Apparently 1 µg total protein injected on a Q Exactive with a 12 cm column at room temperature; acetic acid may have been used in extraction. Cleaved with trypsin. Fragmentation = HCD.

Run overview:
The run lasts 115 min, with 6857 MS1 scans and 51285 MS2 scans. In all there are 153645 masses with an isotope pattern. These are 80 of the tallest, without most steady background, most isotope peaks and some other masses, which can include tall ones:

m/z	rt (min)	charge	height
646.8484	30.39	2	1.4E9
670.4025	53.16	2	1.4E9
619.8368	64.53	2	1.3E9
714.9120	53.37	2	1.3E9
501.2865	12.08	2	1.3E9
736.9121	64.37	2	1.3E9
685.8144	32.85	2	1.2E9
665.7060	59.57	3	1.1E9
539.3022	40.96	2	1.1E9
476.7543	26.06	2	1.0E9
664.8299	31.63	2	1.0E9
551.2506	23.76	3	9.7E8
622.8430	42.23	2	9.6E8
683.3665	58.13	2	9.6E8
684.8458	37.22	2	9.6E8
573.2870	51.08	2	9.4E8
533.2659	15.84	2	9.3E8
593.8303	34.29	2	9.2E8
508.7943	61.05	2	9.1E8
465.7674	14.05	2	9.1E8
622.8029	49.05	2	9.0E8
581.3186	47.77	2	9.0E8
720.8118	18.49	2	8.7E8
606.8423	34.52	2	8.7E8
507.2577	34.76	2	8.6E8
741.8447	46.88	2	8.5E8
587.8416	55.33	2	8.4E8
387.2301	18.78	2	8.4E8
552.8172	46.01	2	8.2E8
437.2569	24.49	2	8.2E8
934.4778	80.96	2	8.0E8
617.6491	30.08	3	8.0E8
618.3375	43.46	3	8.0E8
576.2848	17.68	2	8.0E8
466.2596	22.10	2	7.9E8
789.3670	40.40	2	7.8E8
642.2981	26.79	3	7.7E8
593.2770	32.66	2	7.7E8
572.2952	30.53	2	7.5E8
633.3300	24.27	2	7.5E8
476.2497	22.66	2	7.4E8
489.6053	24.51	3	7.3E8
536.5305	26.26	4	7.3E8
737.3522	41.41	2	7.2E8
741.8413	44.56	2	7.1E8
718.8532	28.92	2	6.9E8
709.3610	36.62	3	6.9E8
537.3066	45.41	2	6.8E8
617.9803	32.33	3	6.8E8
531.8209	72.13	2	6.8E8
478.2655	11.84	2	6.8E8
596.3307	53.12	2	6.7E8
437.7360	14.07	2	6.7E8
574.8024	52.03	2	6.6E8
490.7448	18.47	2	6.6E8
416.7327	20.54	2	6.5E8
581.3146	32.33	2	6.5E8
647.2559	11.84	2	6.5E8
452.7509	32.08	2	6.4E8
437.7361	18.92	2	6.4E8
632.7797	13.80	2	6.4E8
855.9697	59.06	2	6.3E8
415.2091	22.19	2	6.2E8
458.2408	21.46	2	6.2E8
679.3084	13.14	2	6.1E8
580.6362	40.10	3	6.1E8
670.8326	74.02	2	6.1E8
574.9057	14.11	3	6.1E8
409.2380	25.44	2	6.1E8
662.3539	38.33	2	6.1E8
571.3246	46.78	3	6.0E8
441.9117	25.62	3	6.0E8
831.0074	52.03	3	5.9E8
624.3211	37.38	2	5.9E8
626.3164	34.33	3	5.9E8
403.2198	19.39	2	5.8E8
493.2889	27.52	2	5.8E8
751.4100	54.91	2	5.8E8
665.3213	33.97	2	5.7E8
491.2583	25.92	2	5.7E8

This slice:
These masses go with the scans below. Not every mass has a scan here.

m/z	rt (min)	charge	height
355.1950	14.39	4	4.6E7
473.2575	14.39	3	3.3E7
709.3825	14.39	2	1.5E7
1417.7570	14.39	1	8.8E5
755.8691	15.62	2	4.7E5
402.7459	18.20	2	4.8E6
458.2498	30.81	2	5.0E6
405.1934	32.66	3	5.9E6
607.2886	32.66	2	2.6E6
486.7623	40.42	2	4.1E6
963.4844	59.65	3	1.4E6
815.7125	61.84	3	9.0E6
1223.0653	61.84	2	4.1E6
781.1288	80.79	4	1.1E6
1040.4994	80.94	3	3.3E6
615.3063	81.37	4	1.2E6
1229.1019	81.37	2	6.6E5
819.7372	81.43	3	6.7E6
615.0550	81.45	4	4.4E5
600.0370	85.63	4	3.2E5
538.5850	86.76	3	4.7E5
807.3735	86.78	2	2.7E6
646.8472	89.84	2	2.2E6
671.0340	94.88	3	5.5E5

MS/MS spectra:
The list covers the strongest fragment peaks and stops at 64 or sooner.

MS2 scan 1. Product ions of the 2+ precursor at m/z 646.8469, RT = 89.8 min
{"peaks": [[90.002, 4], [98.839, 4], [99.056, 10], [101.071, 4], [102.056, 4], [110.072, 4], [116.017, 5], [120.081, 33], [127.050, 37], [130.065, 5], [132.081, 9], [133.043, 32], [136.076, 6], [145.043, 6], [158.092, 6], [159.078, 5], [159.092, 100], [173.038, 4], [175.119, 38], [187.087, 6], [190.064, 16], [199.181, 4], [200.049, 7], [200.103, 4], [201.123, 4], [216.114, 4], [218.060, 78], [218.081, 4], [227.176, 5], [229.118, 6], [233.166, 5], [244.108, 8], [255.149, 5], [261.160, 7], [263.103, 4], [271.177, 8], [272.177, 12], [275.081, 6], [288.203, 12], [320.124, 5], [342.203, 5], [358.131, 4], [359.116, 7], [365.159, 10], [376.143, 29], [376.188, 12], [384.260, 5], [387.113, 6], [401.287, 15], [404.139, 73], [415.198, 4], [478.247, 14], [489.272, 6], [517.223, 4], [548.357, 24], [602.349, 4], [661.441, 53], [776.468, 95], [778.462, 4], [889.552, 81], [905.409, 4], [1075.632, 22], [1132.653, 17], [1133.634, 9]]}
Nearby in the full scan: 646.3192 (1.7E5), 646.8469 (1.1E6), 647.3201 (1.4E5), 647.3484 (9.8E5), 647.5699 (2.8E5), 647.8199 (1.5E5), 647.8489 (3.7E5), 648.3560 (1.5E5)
Annotation:
  175.12 y(1) +R
  288.20 y(2) +L
  401.29 y(3) +L
  548.36 y(4) +F
  661.44 y(5) +L
  776.47 y(6) +D
  889.55 y(7) +I
  1075.63 y(8) +W
  1132.65 y(9) +G
  218.06 b(2) +C[Carbamidomethyl]G
  404.14 b(3) +W
  517.22 b(4) +I
  158.09 y(1)-NH3
  271.18 y(2)-NH3
  384.26 y(3)-NH3
  200.05 b(2)-H2O
  133.04 a(1)
  190.06 a(2)
  376.14 a(3)
  199.18 internal LL-CO
  201.12 internal ID-CO
  216.11 internal GW-CO
  227.18 internal LL
  229.12 internal ID
  233.17 internal LF-CO
  244.11 internal GW
  261.16 internal LF
  342.20 internal IDL
  376.19 internal DLF
  415.20 internal WID
  489.27 internal IDLF
  120.08 imm(F)
  159.09 imm(W)
Top candidate: C[Carbamidomethyl]GWIDLFLLR, 0.99

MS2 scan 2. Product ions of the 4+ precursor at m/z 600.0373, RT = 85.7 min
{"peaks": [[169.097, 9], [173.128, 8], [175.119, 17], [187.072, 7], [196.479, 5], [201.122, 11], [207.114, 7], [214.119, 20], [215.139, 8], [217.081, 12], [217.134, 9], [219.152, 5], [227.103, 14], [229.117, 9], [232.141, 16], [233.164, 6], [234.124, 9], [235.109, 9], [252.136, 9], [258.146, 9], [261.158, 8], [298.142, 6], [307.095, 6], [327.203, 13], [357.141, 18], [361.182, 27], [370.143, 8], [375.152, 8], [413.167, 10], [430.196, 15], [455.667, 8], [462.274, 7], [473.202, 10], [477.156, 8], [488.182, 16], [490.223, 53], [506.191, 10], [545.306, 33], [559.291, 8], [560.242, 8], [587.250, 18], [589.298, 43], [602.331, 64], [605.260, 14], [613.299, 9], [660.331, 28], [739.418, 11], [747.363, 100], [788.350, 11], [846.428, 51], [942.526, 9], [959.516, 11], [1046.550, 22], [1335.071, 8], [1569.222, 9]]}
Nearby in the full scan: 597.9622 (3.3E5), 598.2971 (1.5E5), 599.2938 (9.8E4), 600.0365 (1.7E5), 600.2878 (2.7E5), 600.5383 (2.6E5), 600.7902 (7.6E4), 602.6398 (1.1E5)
Annotation:
  175.12 y(1) +R
  232.14 y(2) +G
  361.18 y(3) +E
  490.22 y(4) +E
  589.30 y(5) +V
  660.33 y(6) +A
  747.36 y(7) +S
  846.43 y(8) +V
  959.52 y(9) +I
  1046.55 y(10) +S
  559.29 y(11)++ +A
  375.15 b(4)
  506.19 b(5) +M
  605.26 b(6) +V
  473.20 y(4)-NH3
  357.14 b(4)-H2O
  488.18 b(5)-H2O
  587.25 b(6)-H2O
  173.13 internal SI-CO
  187.07 internal AD
  201.12 internal SI
  217.08 internal SE
  229.12 internal VE
  258.15 internal VSA
Top candidate: SASEMVLADDNFASIVSAVEEGR, 0.99

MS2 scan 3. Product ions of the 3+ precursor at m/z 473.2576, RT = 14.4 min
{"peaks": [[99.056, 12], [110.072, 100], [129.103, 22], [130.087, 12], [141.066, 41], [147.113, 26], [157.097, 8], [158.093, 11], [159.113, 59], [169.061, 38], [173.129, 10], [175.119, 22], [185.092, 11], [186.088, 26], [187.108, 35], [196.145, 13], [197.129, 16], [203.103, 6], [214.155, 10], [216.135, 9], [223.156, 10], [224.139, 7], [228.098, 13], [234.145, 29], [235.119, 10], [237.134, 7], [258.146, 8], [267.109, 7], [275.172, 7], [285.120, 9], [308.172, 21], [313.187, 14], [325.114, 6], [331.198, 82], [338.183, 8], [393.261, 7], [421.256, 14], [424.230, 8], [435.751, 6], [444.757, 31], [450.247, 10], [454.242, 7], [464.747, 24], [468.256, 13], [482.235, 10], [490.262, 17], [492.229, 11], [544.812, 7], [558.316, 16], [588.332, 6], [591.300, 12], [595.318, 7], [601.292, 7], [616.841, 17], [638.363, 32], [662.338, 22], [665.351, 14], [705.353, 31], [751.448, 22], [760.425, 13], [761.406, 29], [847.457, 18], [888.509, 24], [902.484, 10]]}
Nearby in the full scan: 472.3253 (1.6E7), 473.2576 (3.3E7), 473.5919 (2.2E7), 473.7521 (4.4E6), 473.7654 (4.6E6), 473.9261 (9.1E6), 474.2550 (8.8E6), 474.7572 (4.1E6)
Annotation:
  147.11 y(1) +K
  234.15 y(2) +S
  331.20 y(3) +P
  468.26 y(4) +H
  638.36 y(6) +GI
  751.45 y(7) +I
  888.51 y(8) +H
  444.76 y(8)++
  544.81 y(10)++ +TV
  588.33 y(11)++ +S
  616.84 y(12)++ +G
  186.09 b(2) +AN
  129.10 y(1)-H2O
  130.09 y(1)-NH3
  216.14 y(2)-H2O
  313.19 y(3)-H2O
  157.10 y(3)-H2O++
  450.25 y(4)-H2O
  435.75 y(8)-H2O++
  665.35 y(13)-NH3++
  169.06 b(2)-NH3
  158.09 a(2)
  185.09 internal PS
  235.12 internal HP
  237.13 internal VH
  308.17 internal HIG
  338.18 internal TVH
  421.26 internal HIGI
  110.07 imm(H)
Top candidate: ANGSTVHIGIHPSK, 0.99

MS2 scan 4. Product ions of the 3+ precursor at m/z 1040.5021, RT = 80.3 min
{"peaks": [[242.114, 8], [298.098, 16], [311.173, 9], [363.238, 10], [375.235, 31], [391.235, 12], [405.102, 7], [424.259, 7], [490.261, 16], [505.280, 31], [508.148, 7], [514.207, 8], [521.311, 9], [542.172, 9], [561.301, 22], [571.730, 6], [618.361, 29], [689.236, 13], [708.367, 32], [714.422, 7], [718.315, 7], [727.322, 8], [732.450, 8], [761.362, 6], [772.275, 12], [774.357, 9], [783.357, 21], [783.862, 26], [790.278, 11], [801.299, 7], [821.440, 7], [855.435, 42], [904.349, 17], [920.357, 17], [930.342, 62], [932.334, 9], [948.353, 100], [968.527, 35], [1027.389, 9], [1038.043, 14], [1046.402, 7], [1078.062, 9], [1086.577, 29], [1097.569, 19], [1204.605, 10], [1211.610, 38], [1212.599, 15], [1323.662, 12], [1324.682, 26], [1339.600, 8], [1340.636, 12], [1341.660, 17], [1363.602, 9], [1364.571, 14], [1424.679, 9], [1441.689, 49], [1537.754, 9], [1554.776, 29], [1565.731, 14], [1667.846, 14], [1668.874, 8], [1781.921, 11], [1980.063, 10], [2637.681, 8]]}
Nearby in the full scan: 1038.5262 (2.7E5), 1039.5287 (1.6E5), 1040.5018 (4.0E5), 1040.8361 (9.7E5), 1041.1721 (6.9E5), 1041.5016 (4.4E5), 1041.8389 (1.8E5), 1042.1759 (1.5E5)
Annotation:
  375.24 y(3) +TVR
  490.26 y(4) +D
  561.30 y(5) +A
  708.37 y(6) +F
  855.44 y(7) +F
  968.53 y(8) +L
  1097.57 y(9) +E
  1211.61 y(10) +N
  1340.64 y(11) +E
  1441.69 y(12) +T
  1554.78 y(13) +L
  1667.85 y(14) +L
  1781.92 y(15) +N
  1038.04 y(18)++ +PPV
  1086.58 y(19)++ +P
  298.10 b(2) +HC[Carbamidomethyl]
  542.17 b(4) +ED
  689.24 b(5) +F
  790.28 b(6) +T
  948.35 b(8) +GT
  571.73 b(10)++ +PP
  1565.73 b(14)
  783.36 b(14)++
  1424.68 y(12)-NH3
  1537.75 y(13)-NH3
  1078.06 y(19)-NH3++
  772.28 b(6)-H2O
  930.34 b(8)-H2O
  1027.39 b(9)-H2O
  514.21 b(9)-H2O++
  718.32 b(13)-NH3++
  774.36 b(14)-H2O++
  920.36 a(8)
  311.17 internal PVN
  391.24 internal PPPV
  424.26 internal PVNL
  505.28 internal PPPVN
  521.31 internal PPVNL
  618.36 internal PPPVNL
  783.86 b(14)++ M+1
Top candidate: HC[Carbamidomethyl]EDFTGTPPPVNLLTENELFFADTVR, 0.99

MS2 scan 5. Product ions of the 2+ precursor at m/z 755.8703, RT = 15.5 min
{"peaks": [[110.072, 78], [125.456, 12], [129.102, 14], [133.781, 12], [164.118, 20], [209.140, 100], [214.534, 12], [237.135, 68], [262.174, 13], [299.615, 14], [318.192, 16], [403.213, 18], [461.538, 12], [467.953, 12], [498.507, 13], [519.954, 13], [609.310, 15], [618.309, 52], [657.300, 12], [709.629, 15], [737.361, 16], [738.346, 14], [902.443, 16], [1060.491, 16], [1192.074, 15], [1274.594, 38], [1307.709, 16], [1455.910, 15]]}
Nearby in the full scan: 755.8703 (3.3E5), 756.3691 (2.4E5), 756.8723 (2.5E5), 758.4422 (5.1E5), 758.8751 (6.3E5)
Annotation:
  618.31 y(6)
  902.44 y(8) +FH
  1060.49 y(10) +SA
  1274.59 y(12) +VD
  237.14 b(2) +HV
  609.31 b(6)
  129.10 y(1)-H2O
  737.36 y(7)-H2O
  318.19 b(3)-H2O
  738.35 b(7)-H2O
  209.14 a(2)
  110.07 imm(H)
Top candidate: HVVDSAFHPSTGEK, 0.90

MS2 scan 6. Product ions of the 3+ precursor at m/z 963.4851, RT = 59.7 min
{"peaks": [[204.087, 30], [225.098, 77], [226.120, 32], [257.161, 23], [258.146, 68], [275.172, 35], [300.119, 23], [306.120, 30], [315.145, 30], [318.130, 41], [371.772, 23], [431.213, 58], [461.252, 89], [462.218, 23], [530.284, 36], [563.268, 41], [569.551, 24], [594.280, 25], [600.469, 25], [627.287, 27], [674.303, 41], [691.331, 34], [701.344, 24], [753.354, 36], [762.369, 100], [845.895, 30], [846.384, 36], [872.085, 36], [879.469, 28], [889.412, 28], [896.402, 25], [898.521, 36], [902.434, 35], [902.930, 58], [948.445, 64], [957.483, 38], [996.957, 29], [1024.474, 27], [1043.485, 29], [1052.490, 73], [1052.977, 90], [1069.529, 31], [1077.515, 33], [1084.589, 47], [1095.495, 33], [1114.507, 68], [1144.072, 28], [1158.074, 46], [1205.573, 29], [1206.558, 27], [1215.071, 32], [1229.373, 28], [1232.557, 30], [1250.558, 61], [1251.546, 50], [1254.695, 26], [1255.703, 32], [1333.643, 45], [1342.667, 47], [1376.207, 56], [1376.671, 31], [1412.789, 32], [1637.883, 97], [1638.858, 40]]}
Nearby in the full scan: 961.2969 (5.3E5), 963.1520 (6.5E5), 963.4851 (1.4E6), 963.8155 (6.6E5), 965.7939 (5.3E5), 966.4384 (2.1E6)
Annotation:
  275.17 y(2) +QK
  461.25 y(3) +W
  898.52 y(8)
  1084.59 y(9) +W
  1254.70 y(11) +GI
  1412.79 y(13) +SA
  1637.88 y(15) +PQ
  225.10 b(2) +HS
  753.35 b(7)
  1250.56 b(12)
  674.30 b(13)++ +P
  845.90 b(17)++
  902.43 b(18)++ +I
  1052.49 b(21)++ +WGG
  257.16 y(2)-H2O
  258.15 y(2)-NH3
  879.47 y(16)-NH3++
  1095.50 b(11)-H2O
  1232.56 b(12)-H2O
  1043.49 b(21)-H2O++
  1205.57 b(24)-NH3++
  957.48 parent-NH3+++
  300.12 internal SET-H2O
  318.13 internal SET
  902.93 b(18)++ M+1
  1255.70 y(11) M+1
Top candidate: HSETGLQGMTAHPQSAGIWGGPLLWQK isolated at M+1, 0.90

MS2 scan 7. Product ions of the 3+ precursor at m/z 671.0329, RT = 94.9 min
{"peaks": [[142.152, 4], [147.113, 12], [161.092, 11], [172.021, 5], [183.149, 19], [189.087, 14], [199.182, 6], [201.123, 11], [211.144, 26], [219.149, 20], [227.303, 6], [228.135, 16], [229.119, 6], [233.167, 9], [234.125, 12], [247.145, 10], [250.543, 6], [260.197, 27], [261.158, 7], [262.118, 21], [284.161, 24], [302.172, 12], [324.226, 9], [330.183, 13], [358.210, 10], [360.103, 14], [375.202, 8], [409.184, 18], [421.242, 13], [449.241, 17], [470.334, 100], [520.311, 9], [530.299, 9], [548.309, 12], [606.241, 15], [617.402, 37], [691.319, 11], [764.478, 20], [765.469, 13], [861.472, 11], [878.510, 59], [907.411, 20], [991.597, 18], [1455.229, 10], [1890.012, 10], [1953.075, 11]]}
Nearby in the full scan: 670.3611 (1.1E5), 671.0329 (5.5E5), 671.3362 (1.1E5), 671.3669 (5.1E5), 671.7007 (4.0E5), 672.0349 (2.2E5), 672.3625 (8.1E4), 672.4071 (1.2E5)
Annotation:
  147.11 y(1) +K
  260.20 y(2) +I
  470.33 y(4) +PI
  617.40 y(5) +F
  764.48 y(6) +F
  878.51 y(7) +N
  991.60 y(8) +I
  189.09 b(2) +TS
  302.17 b(3) +I
  449.24 b(4) +F
  548.31 b(5) +V
  907.41 b(8) +EDD
  284.16 b(3)-H2O
  530.30 b(5)-H2O
  161.09 a(2)
  421.24 a(4)
  520.31 a(5)
  183.15 internal PI-CO
  201.12 internal SI
  211.14 internal PI
  219.15 internal FV-CO
  228.14 internal IN
  229.12 internal VE
  233.17 internal IF-CO
  234.13 internal NF-CO
  247.15 internal FV
  261.16 internal IF
  262.12 internal NF
  324.23 internal PII
  358.21 internal FPI
  360.10 internal EDD
  375.20 internal INF
  409.18 internal NFF
Top candidate: TSIFVEDDIINFFPIIK, 0.99

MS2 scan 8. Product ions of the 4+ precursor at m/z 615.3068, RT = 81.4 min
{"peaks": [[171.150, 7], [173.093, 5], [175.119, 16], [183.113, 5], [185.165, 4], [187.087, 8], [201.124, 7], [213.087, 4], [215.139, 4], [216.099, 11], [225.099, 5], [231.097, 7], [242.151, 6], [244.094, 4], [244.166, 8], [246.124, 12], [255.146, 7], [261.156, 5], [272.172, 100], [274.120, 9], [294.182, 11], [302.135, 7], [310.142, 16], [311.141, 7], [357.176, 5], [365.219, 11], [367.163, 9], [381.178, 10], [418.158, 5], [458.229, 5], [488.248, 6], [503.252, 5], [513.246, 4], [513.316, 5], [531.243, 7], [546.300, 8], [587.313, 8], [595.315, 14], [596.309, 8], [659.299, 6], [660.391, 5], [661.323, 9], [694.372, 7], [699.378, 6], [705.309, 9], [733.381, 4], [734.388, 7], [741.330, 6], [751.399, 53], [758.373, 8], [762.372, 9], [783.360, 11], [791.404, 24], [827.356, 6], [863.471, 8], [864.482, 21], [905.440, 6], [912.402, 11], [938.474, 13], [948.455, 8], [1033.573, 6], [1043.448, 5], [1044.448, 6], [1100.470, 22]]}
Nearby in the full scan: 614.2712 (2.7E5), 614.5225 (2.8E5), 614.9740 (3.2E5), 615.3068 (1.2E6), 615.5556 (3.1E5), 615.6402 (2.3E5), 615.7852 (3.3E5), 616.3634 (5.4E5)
Annotation:
  294.18 y(2) +FK
  365.22 y(3) +A
  183.11 y(3)++
  595.32 y(5) +TE
  694.37 y(6) +V
  751.40 y(7) +G
  864.48 y(8) +L
  274.12 b(2) +SW
  783.36 b(6)
  912.40 b(7) +E
  1043.45 b(8) +M
  1100.47 b(9) +G
  705.31 b(12)++ +PPD
  733.38 y(7)-H2O
  699.38 y(14)-NH3++
  246.12 a(2)
  302.14 internal TEA
  310.14 internal PPD
  367.16 internal GPPD
  381.18 internal PPDA
  734.39 y(7)-H2O M+1
  1044.45 b(8) M+1
Top candidate: SWWSHVEMGPPDAILGVTEAFK isolated at M+1, 0.99

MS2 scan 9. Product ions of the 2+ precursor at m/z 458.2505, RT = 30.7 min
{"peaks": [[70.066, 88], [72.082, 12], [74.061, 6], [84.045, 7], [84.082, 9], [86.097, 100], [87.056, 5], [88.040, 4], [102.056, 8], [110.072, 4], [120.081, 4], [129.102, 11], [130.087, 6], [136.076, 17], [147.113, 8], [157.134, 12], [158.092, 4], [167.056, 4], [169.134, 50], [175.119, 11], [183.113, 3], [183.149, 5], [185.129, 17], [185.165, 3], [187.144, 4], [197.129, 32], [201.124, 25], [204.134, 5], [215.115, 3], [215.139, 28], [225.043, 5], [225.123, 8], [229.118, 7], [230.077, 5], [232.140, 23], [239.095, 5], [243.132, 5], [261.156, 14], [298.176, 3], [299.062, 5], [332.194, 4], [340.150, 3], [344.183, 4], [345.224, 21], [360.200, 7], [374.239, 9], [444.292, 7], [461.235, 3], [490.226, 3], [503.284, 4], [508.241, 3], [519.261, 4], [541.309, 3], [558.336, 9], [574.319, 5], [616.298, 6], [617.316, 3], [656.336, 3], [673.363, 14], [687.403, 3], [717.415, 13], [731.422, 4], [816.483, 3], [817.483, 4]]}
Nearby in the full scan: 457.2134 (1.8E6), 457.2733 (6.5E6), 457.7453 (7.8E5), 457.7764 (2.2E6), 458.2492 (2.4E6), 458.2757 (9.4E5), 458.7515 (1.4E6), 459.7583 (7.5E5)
Annotation:
  175.12 y(1) +R
  232.14 y(2) +G
  345.22 y(3) +L
  444.29 y(4) +V
  558.34 y(5) +N
  673.36 y(6) +D
  243.13 b(2) +EL
  158.09 y(1)-NH3
  215.12 y(2)-NH3
  541.31 y(5)-NH3
  656.34 y(6)-NH3
  225.12 b(2)-H2O
  340.15 b(3)-H2O
  102.06 a(1)
  215.14 a(2)
  72.08 imm(V)
  84.05 imm(E-H2O)
  86.10 imm(L/I)
  87.06 imm(N)
  88.04 imm(D)
Top candidate: ELDNVLGR, 0.99

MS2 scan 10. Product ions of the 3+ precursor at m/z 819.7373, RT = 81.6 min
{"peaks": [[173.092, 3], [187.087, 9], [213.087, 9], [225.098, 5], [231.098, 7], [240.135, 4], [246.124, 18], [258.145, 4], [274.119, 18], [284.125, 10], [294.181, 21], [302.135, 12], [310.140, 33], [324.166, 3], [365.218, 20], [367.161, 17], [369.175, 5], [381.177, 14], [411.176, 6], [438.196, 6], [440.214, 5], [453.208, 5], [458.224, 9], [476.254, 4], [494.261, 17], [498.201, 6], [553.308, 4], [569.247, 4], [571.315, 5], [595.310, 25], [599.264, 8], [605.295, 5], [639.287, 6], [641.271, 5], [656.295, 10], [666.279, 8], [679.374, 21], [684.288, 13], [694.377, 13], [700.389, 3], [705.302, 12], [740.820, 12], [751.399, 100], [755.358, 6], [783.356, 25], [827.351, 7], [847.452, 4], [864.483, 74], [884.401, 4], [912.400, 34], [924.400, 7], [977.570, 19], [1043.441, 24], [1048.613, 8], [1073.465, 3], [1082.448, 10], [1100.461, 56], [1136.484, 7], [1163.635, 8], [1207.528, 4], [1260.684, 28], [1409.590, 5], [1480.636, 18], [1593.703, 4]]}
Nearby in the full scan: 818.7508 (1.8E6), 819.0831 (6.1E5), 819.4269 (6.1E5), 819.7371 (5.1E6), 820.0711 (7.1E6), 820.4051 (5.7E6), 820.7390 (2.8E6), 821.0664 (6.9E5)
Annotation:
  294.18 y(2) +FK
  365.22 y(3) +A
  494.26 y(4) +E
  595.31 y(5) +T
  694.38 y(6) +V
  751.40 y(7) +G
  864.48 y(8) +L
  977.57 y(9) +I
  1048.61 y(10) +A
  1163.64 y(11) +D
  1260.68 y(12) +P
  679.37 y(13)++ +P
  274.12 b(2) +SW
  684.29 b(5) +WSH
  783.36 b(6) +V
  912.40 b(7) +E
  1043.44 b(8) +M
  1100.46 b(9) +G
  599.26 b(10)++ +P
  1409.59 b(12) +PD
  705.30 b(12)++
  1480.64 b(13) +A
  740.82 b(13)++
  1593.70 b(14) +I
  476.25 y(4)-H2O
  847.45 y(8)-NH3
  666.28 b(5)-H2O
  1082.45 b(9)-H2O
  246.12 a(2)
  656.30 a(5)
  755.36 a(6)
  884.40 a(7)
  213.09 internal PD
  225.10 internal SH
  231.10 internal TE
  240.14 internal GVT-H2O
  258.15 internal GVT
  284.13 internal PDA
  302.14 internal TEA
  310.14 internal PPD
  324.17 internal SHV
  367.16 internal GPPD
  381.18 internal PPDA
  411.18 internal WSH
  453.21 internal SHVE
Top candidate: SWWSHVEMGPPDAILGVTEAFK, 0.99

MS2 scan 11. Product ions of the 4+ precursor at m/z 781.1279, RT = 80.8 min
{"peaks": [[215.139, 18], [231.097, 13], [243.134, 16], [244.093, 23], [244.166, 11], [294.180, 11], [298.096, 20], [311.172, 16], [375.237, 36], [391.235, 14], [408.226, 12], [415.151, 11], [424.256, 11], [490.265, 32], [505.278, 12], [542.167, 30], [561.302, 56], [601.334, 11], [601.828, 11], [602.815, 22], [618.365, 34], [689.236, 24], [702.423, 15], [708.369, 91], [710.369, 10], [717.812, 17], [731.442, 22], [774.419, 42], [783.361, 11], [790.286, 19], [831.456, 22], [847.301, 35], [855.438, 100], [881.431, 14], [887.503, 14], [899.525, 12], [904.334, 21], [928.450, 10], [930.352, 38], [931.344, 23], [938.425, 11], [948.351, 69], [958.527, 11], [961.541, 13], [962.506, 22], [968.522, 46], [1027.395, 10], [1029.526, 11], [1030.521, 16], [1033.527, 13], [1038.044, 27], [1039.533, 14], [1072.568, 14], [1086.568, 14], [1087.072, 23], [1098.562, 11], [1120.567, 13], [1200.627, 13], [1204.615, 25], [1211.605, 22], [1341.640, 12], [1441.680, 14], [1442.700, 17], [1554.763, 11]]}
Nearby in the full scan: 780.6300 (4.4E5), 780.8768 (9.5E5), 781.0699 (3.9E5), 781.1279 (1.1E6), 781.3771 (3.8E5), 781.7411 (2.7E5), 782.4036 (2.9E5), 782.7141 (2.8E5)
Annotation:
  375.24 y(3) +TVR
  490.27 y(4) +D
  561.30 y(5) +A
  708.37 y(6) +F
  855.44 y(7) +F
  968.52 y(8) +L
  1211.61 y(10) +NE
  1441.68 y(12) +TE
  1554.76 y(13) +L
  1038.04 y(18)++
  1086.57 y(19)++ +P
  298.10 b(2) +HC[Carbamidomethyl]
  542.17 b(4) +ED
  689.24 b(5) +F
  790.29 b(6) +T
  847.30 b(7) +G
  948.35 b(8) +T
  783.36 b(14)++
  1029.53 y(18)-NH3++
  415.15 b(7)-H2O++
  930.35 b(8)-H2O
  1027.40 b(9)-H2O
  717.81 b(13)-H2O++
  881.43 b(16)-H2O++
  215.14 internal LT
  231.10 internal TE
  243.13 internal EL
  244.09 internal EN
  294.18 internal PPV
  311.17 internal PVN
  391.24 internal PPPV
  408.23 internal LFF
  424.26 internal PVNL
  505.28 internal PPPVN
  618.37 internal PPPVNL
  1087.07 y(19)++ M+1
Top candidate: HC[Carbamidomethyl]EDFTGTPPPVNLLTENELFFADTVR isolated at M+2, 0.99

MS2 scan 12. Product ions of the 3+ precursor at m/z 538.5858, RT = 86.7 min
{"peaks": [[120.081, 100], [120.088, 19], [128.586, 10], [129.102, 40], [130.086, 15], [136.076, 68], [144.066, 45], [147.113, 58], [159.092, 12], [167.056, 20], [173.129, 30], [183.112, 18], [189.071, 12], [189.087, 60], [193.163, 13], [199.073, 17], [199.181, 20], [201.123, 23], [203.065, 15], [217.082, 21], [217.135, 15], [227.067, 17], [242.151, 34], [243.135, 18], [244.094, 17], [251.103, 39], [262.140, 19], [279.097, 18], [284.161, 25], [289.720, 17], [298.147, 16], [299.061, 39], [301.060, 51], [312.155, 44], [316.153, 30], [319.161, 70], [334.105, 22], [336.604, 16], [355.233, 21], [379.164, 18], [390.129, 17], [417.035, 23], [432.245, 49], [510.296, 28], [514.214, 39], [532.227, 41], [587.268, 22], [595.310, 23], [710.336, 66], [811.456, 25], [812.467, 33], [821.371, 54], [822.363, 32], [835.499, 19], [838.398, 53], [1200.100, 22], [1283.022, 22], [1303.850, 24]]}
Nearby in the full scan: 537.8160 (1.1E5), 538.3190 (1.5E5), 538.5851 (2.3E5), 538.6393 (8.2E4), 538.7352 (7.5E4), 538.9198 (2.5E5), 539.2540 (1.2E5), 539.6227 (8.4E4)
Annotation:
  147.11 y(1) +K
  262.14 y(2) +D
  319.16 y(3) +G
  432.25 y(4) +L
  595.31 y(5) +Y
  710.34 y(6) +D
  838.40 y(7) +Q
  217.08 b(2) +DT
  532.23 b(5) +ISD
  129.10 y(1)-H2O
  130.09 y(1)-NH3
  821.37 y(7)-NH3
  199.07 b(2)-H2O
  312.16 b(3)-H2O
  514.21 b(5)-H2O
  189.09 a(2)
  316.15 internal ISD
  334.11 internal SDM
  136.08 imm(Y)
Top candidate: DTISDMIQDYLGDK, 0.99

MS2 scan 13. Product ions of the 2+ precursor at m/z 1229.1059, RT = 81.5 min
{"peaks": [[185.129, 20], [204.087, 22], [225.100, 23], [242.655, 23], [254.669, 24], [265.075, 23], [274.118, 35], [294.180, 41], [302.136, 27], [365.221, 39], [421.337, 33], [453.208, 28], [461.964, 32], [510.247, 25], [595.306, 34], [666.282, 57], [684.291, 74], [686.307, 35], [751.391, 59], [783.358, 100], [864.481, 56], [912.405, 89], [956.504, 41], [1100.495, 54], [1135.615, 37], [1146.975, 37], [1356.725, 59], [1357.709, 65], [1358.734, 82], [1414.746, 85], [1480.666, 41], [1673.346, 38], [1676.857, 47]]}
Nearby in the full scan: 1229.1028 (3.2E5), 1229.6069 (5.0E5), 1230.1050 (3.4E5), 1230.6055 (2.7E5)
The same neutral mass as scan 10, at another charge and at about the same time. Recurring here: that scan's b(5), b(6), b(7), y(2), y(3), y(5), y(7) and y(8).
Annotation:
  294.18 y(2) +FK
  365.22 y(3) +A
  595.31 y(5) +TE
  751.39 y(7) +GV
  864.48 y(8) +L
  1357.71 y(13)
  1414.75 y(14) +G
  274.12 b(2) +SW
  684.29 b(5) +WSH
  783.36 b(6) +V
  912.41 b(7) +E
  666.28 b(5)-H2O
  185.13 internal AI
  225.10 internal SH
  302.14 internal TEA
  453.21 internal SHVE
  510.25 internal WSHV
Top candidate: SWWSHVEMGPPDAILGVTEAFK, 0.99

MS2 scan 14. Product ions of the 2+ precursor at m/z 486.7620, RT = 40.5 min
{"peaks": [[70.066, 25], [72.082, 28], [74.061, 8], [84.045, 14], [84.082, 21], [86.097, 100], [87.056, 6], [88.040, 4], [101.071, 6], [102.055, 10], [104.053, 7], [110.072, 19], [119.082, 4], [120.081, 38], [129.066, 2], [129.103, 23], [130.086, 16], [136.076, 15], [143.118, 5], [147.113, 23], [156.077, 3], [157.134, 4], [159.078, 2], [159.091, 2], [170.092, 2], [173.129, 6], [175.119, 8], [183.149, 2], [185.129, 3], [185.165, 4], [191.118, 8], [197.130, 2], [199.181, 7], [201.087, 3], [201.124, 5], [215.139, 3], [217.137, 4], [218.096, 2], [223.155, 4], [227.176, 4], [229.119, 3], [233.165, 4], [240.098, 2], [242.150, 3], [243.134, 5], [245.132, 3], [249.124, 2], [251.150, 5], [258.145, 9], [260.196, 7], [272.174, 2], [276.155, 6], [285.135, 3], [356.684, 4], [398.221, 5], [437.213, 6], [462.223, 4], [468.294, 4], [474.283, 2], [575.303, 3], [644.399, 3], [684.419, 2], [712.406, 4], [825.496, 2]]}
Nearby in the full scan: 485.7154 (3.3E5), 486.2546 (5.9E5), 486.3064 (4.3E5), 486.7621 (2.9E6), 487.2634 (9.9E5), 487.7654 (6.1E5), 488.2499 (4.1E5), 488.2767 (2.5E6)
Annotation:
  147.11 y(1) +K
  276.16 y(2) +E
  462.22 y(4) +AD
  575.30 y(5) +L
  356.68 y(6)++ +H
  398.22 b(3) +LFH
  129.10 y(1)-H2O
  130.09 y(1)-NH3
  258.15 y(2)-H2O
  233.17 a(2)
  157.13 internal LA-CO
  185.13 internal LA
  223.16 internal HL-CO
  251.15 internal HL
  285.14 internal FH
  437.21 internal HLAD
  84.05 imm(E-H2O)
  84.08 imm(K-NH3)
  86.10 imm(L/I)
  88.04 imm(D)
  102.06 imm(E)
  110.07 imm(H)
  120.08 imm(F)
Top candidate: LFHLADEK, 0.98

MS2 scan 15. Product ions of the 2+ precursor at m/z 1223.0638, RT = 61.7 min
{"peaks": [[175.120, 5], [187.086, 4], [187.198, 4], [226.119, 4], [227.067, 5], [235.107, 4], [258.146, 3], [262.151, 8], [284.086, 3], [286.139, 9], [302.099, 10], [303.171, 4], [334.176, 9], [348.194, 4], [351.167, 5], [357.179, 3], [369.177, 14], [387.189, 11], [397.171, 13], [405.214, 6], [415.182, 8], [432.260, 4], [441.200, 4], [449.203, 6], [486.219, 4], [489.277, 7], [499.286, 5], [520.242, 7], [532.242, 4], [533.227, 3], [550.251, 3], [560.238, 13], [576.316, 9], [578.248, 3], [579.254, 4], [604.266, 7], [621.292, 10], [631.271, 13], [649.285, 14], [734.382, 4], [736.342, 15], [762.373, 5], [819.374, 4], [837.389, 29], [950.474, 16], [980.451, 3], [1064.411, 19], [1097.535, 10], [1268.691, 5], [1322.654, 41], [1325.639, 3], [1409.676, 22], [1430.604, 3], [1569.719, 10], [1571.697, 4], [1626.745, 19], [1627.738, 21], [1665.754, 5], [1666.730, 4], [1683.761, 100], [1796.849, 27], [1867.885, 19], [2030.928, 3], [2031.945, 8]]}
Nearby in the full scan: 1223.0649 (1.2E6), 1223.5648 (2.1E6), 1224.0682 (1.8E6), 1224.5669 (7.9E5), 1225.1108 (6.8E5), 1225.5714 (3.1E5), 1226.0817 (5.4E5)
Annotation:
  175.12 y(1) +R
  262.15 y(2) +S
  432.26 y(4) +GI
  489.28 y(5) +G
  576.32 y(6) +S
  736.34 y(7) +C[Carbamidomethyl]
  837.39 y(8) +T
  950.47 y(9) +L
  1097.54 y(10) +F
  1322.65 y(12) +PQ
  1409.68 y(13) +S
  1569.72 y(14) +C[Carbamidomethyl]
  1626.75 y(15) +G
  1683.76 y(16) +G
  1796.85 y(17) +I
  1867.89 y(18) +A
  2030.93 y(19) +Y
  302.10 b(3) +EDG
  415.18 b(4) +L
  578.25 b(5) +Y
  649.29 b(6) +A
  762.37 b(7) +I
  1665.75 y(16)-H2O
  1666.73 y(16)-NH3
  227.07 b(2)-H2O
  284.09 b(3)-H2O
  397.17 b(4)-H2O
  560.24 b(5)-H2O
  631.27 b(6)-H2O
  387.19 a(4)
  550.25 a(5)
  621.29 a(6)
  226.12 internal PQ
  235.11 internal YA
  258.15 internal GIS
  286.14 internal DGL
  334.18 internal GLY
  348.19 internal LYA
  405.21 internal GLYA
  449.20 internal DGLY
  1627.74 y(15) M+1
Top candidate: EDGLYAIGGC[Carbamidomethyl]SPQFLTC[Carbamidomethyl]SGGISR, 0.99

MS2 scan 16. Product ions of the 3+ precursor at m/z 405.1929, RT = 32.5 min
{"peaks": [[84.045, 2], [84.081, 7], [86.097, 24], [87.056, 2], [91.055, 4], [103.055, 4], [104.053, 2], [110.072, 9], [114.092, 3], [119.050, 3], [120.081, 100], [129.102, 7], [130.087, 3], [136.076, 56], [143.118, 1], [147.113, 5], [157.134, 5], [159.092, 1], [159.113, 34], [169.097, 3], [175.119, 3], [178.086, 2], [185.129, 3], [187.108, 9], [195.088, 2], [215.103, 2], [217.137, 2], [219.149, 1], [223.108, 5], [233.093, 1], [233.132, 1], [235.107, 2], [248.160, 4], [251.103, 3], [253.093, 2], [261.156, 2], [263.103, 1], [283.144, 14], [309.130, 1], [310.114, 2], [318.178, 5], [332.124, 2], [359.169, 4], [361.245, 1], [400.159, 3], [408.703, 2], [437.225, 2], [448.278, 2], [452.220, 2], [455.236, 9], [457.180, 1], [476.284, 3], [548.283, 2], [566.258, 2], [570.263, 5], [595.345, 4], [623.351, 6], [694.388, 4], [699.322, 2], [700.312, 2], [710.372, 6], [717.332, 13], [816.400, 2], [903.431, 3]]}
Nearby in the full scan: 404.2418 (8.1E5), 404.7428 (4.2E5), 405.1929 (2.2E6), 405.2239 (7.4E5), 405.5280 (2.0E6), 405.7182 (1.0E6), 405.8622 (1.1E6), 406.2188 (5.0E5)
Annotation:
  147.11 y(1) +K
  261.16 y(2) +N
  318.18 y(3) +G
  455.24 y(4) +H
  570.26 y(5) +D
  717.33 y(6) +F
  359.17 y(6)++
  816.40 y(7) +V
  408.70 y(7)++
  903.43 y(8) +S
  452.22 y(8)++
  129.10 y(1)-H2O
  130.09 y(1)-NH3
  437.23 y(4)-H2O
  699.32 y(6)-H2O
  700.31 y(6)-NH3
  283.14 a(2)
  159.11 internal SV-CO
  169.10 internal SV-H2O
  187.11 internal SV
  195.09 internal HG
  223.11 internal YS-CO
  233.09 internal YS-H2O
  235.11 internal FD-CO
  251.10 internal YS
  253.09 internal DH
  263.10 internal FD
  309.13 internal HGN
  310.11 internal DHG
  400.16 internal FDH
  457.18 internal FDHG
  84.08 imm(K-NH3)
  87.06 imm(N)
  110.07 imm(H)
  120.08 imm(F)
  136.08 imm(Y)
Top candidate: FYSVFDHGNK, 0.99

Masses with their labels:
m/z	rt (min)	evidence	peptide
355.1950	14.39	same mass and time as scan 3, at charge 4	ANGSTVHIGIHPSK
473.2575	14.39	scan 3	ANGSTVHIGIHPSK
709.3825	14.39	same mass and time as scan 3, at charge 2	ANGSTVHIGIHPSK
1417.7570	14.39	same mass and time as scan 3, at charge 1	ANGSTVHIGIHPSK
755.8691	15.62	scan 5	HVVDSAFHPSTGEK
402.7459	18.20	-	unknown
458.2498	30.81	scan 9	ELDNVLGR
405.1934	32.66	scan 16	FYSVFDHGNK
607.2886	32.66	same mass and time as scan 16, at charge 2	FYSVFDHGNK
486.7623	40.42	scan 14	LFHLADEK
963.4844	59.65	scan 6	HSETGLQGMTAHPQSAGIWGGPLLWQK isolated at M+1
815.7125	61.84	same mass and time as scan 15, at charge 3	EDGLYAIGGC[Carbamidomethyl]SPQFLTC[Carbamidomethyl]SGGISR
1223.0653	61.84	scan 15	EDGLYAIGGC[Carbamidomethyl]SPQFLTC[Carbamidomethyl]SGGISR
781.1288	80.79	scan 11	HC[Carbamidomethyl]EDFTGTPPPVNLLTENELFFADTVR isolated at M+2
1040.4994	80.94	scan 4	HC[Carbamidomethyl]EDFTGTPPPVNLLTENELFFADTVR
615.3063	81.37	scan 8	SWWSHVEMGPPDAILGVTEAFK isolated at M+1
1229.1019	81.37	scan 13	SWWSHVEMGPPDAILGVTEAFK
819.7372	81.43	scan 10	SWWSHVEMGPPDAILGVTEAFK
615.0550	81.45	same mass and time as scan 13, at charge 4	SWWSHVEMGPPDAILGVTEAFK
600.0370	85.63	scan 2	SASEMVLADDNFASIVSAVEEGR
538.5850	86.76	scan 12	DTISDMIQDYLGDK
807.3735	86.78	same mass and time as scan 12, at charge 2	DTISDMIQDYLGDK
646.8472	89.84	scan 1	C[Carbamidomethyl]GWIDLFLLR
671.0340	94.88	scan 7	TSIFVEDDIINFFPIIK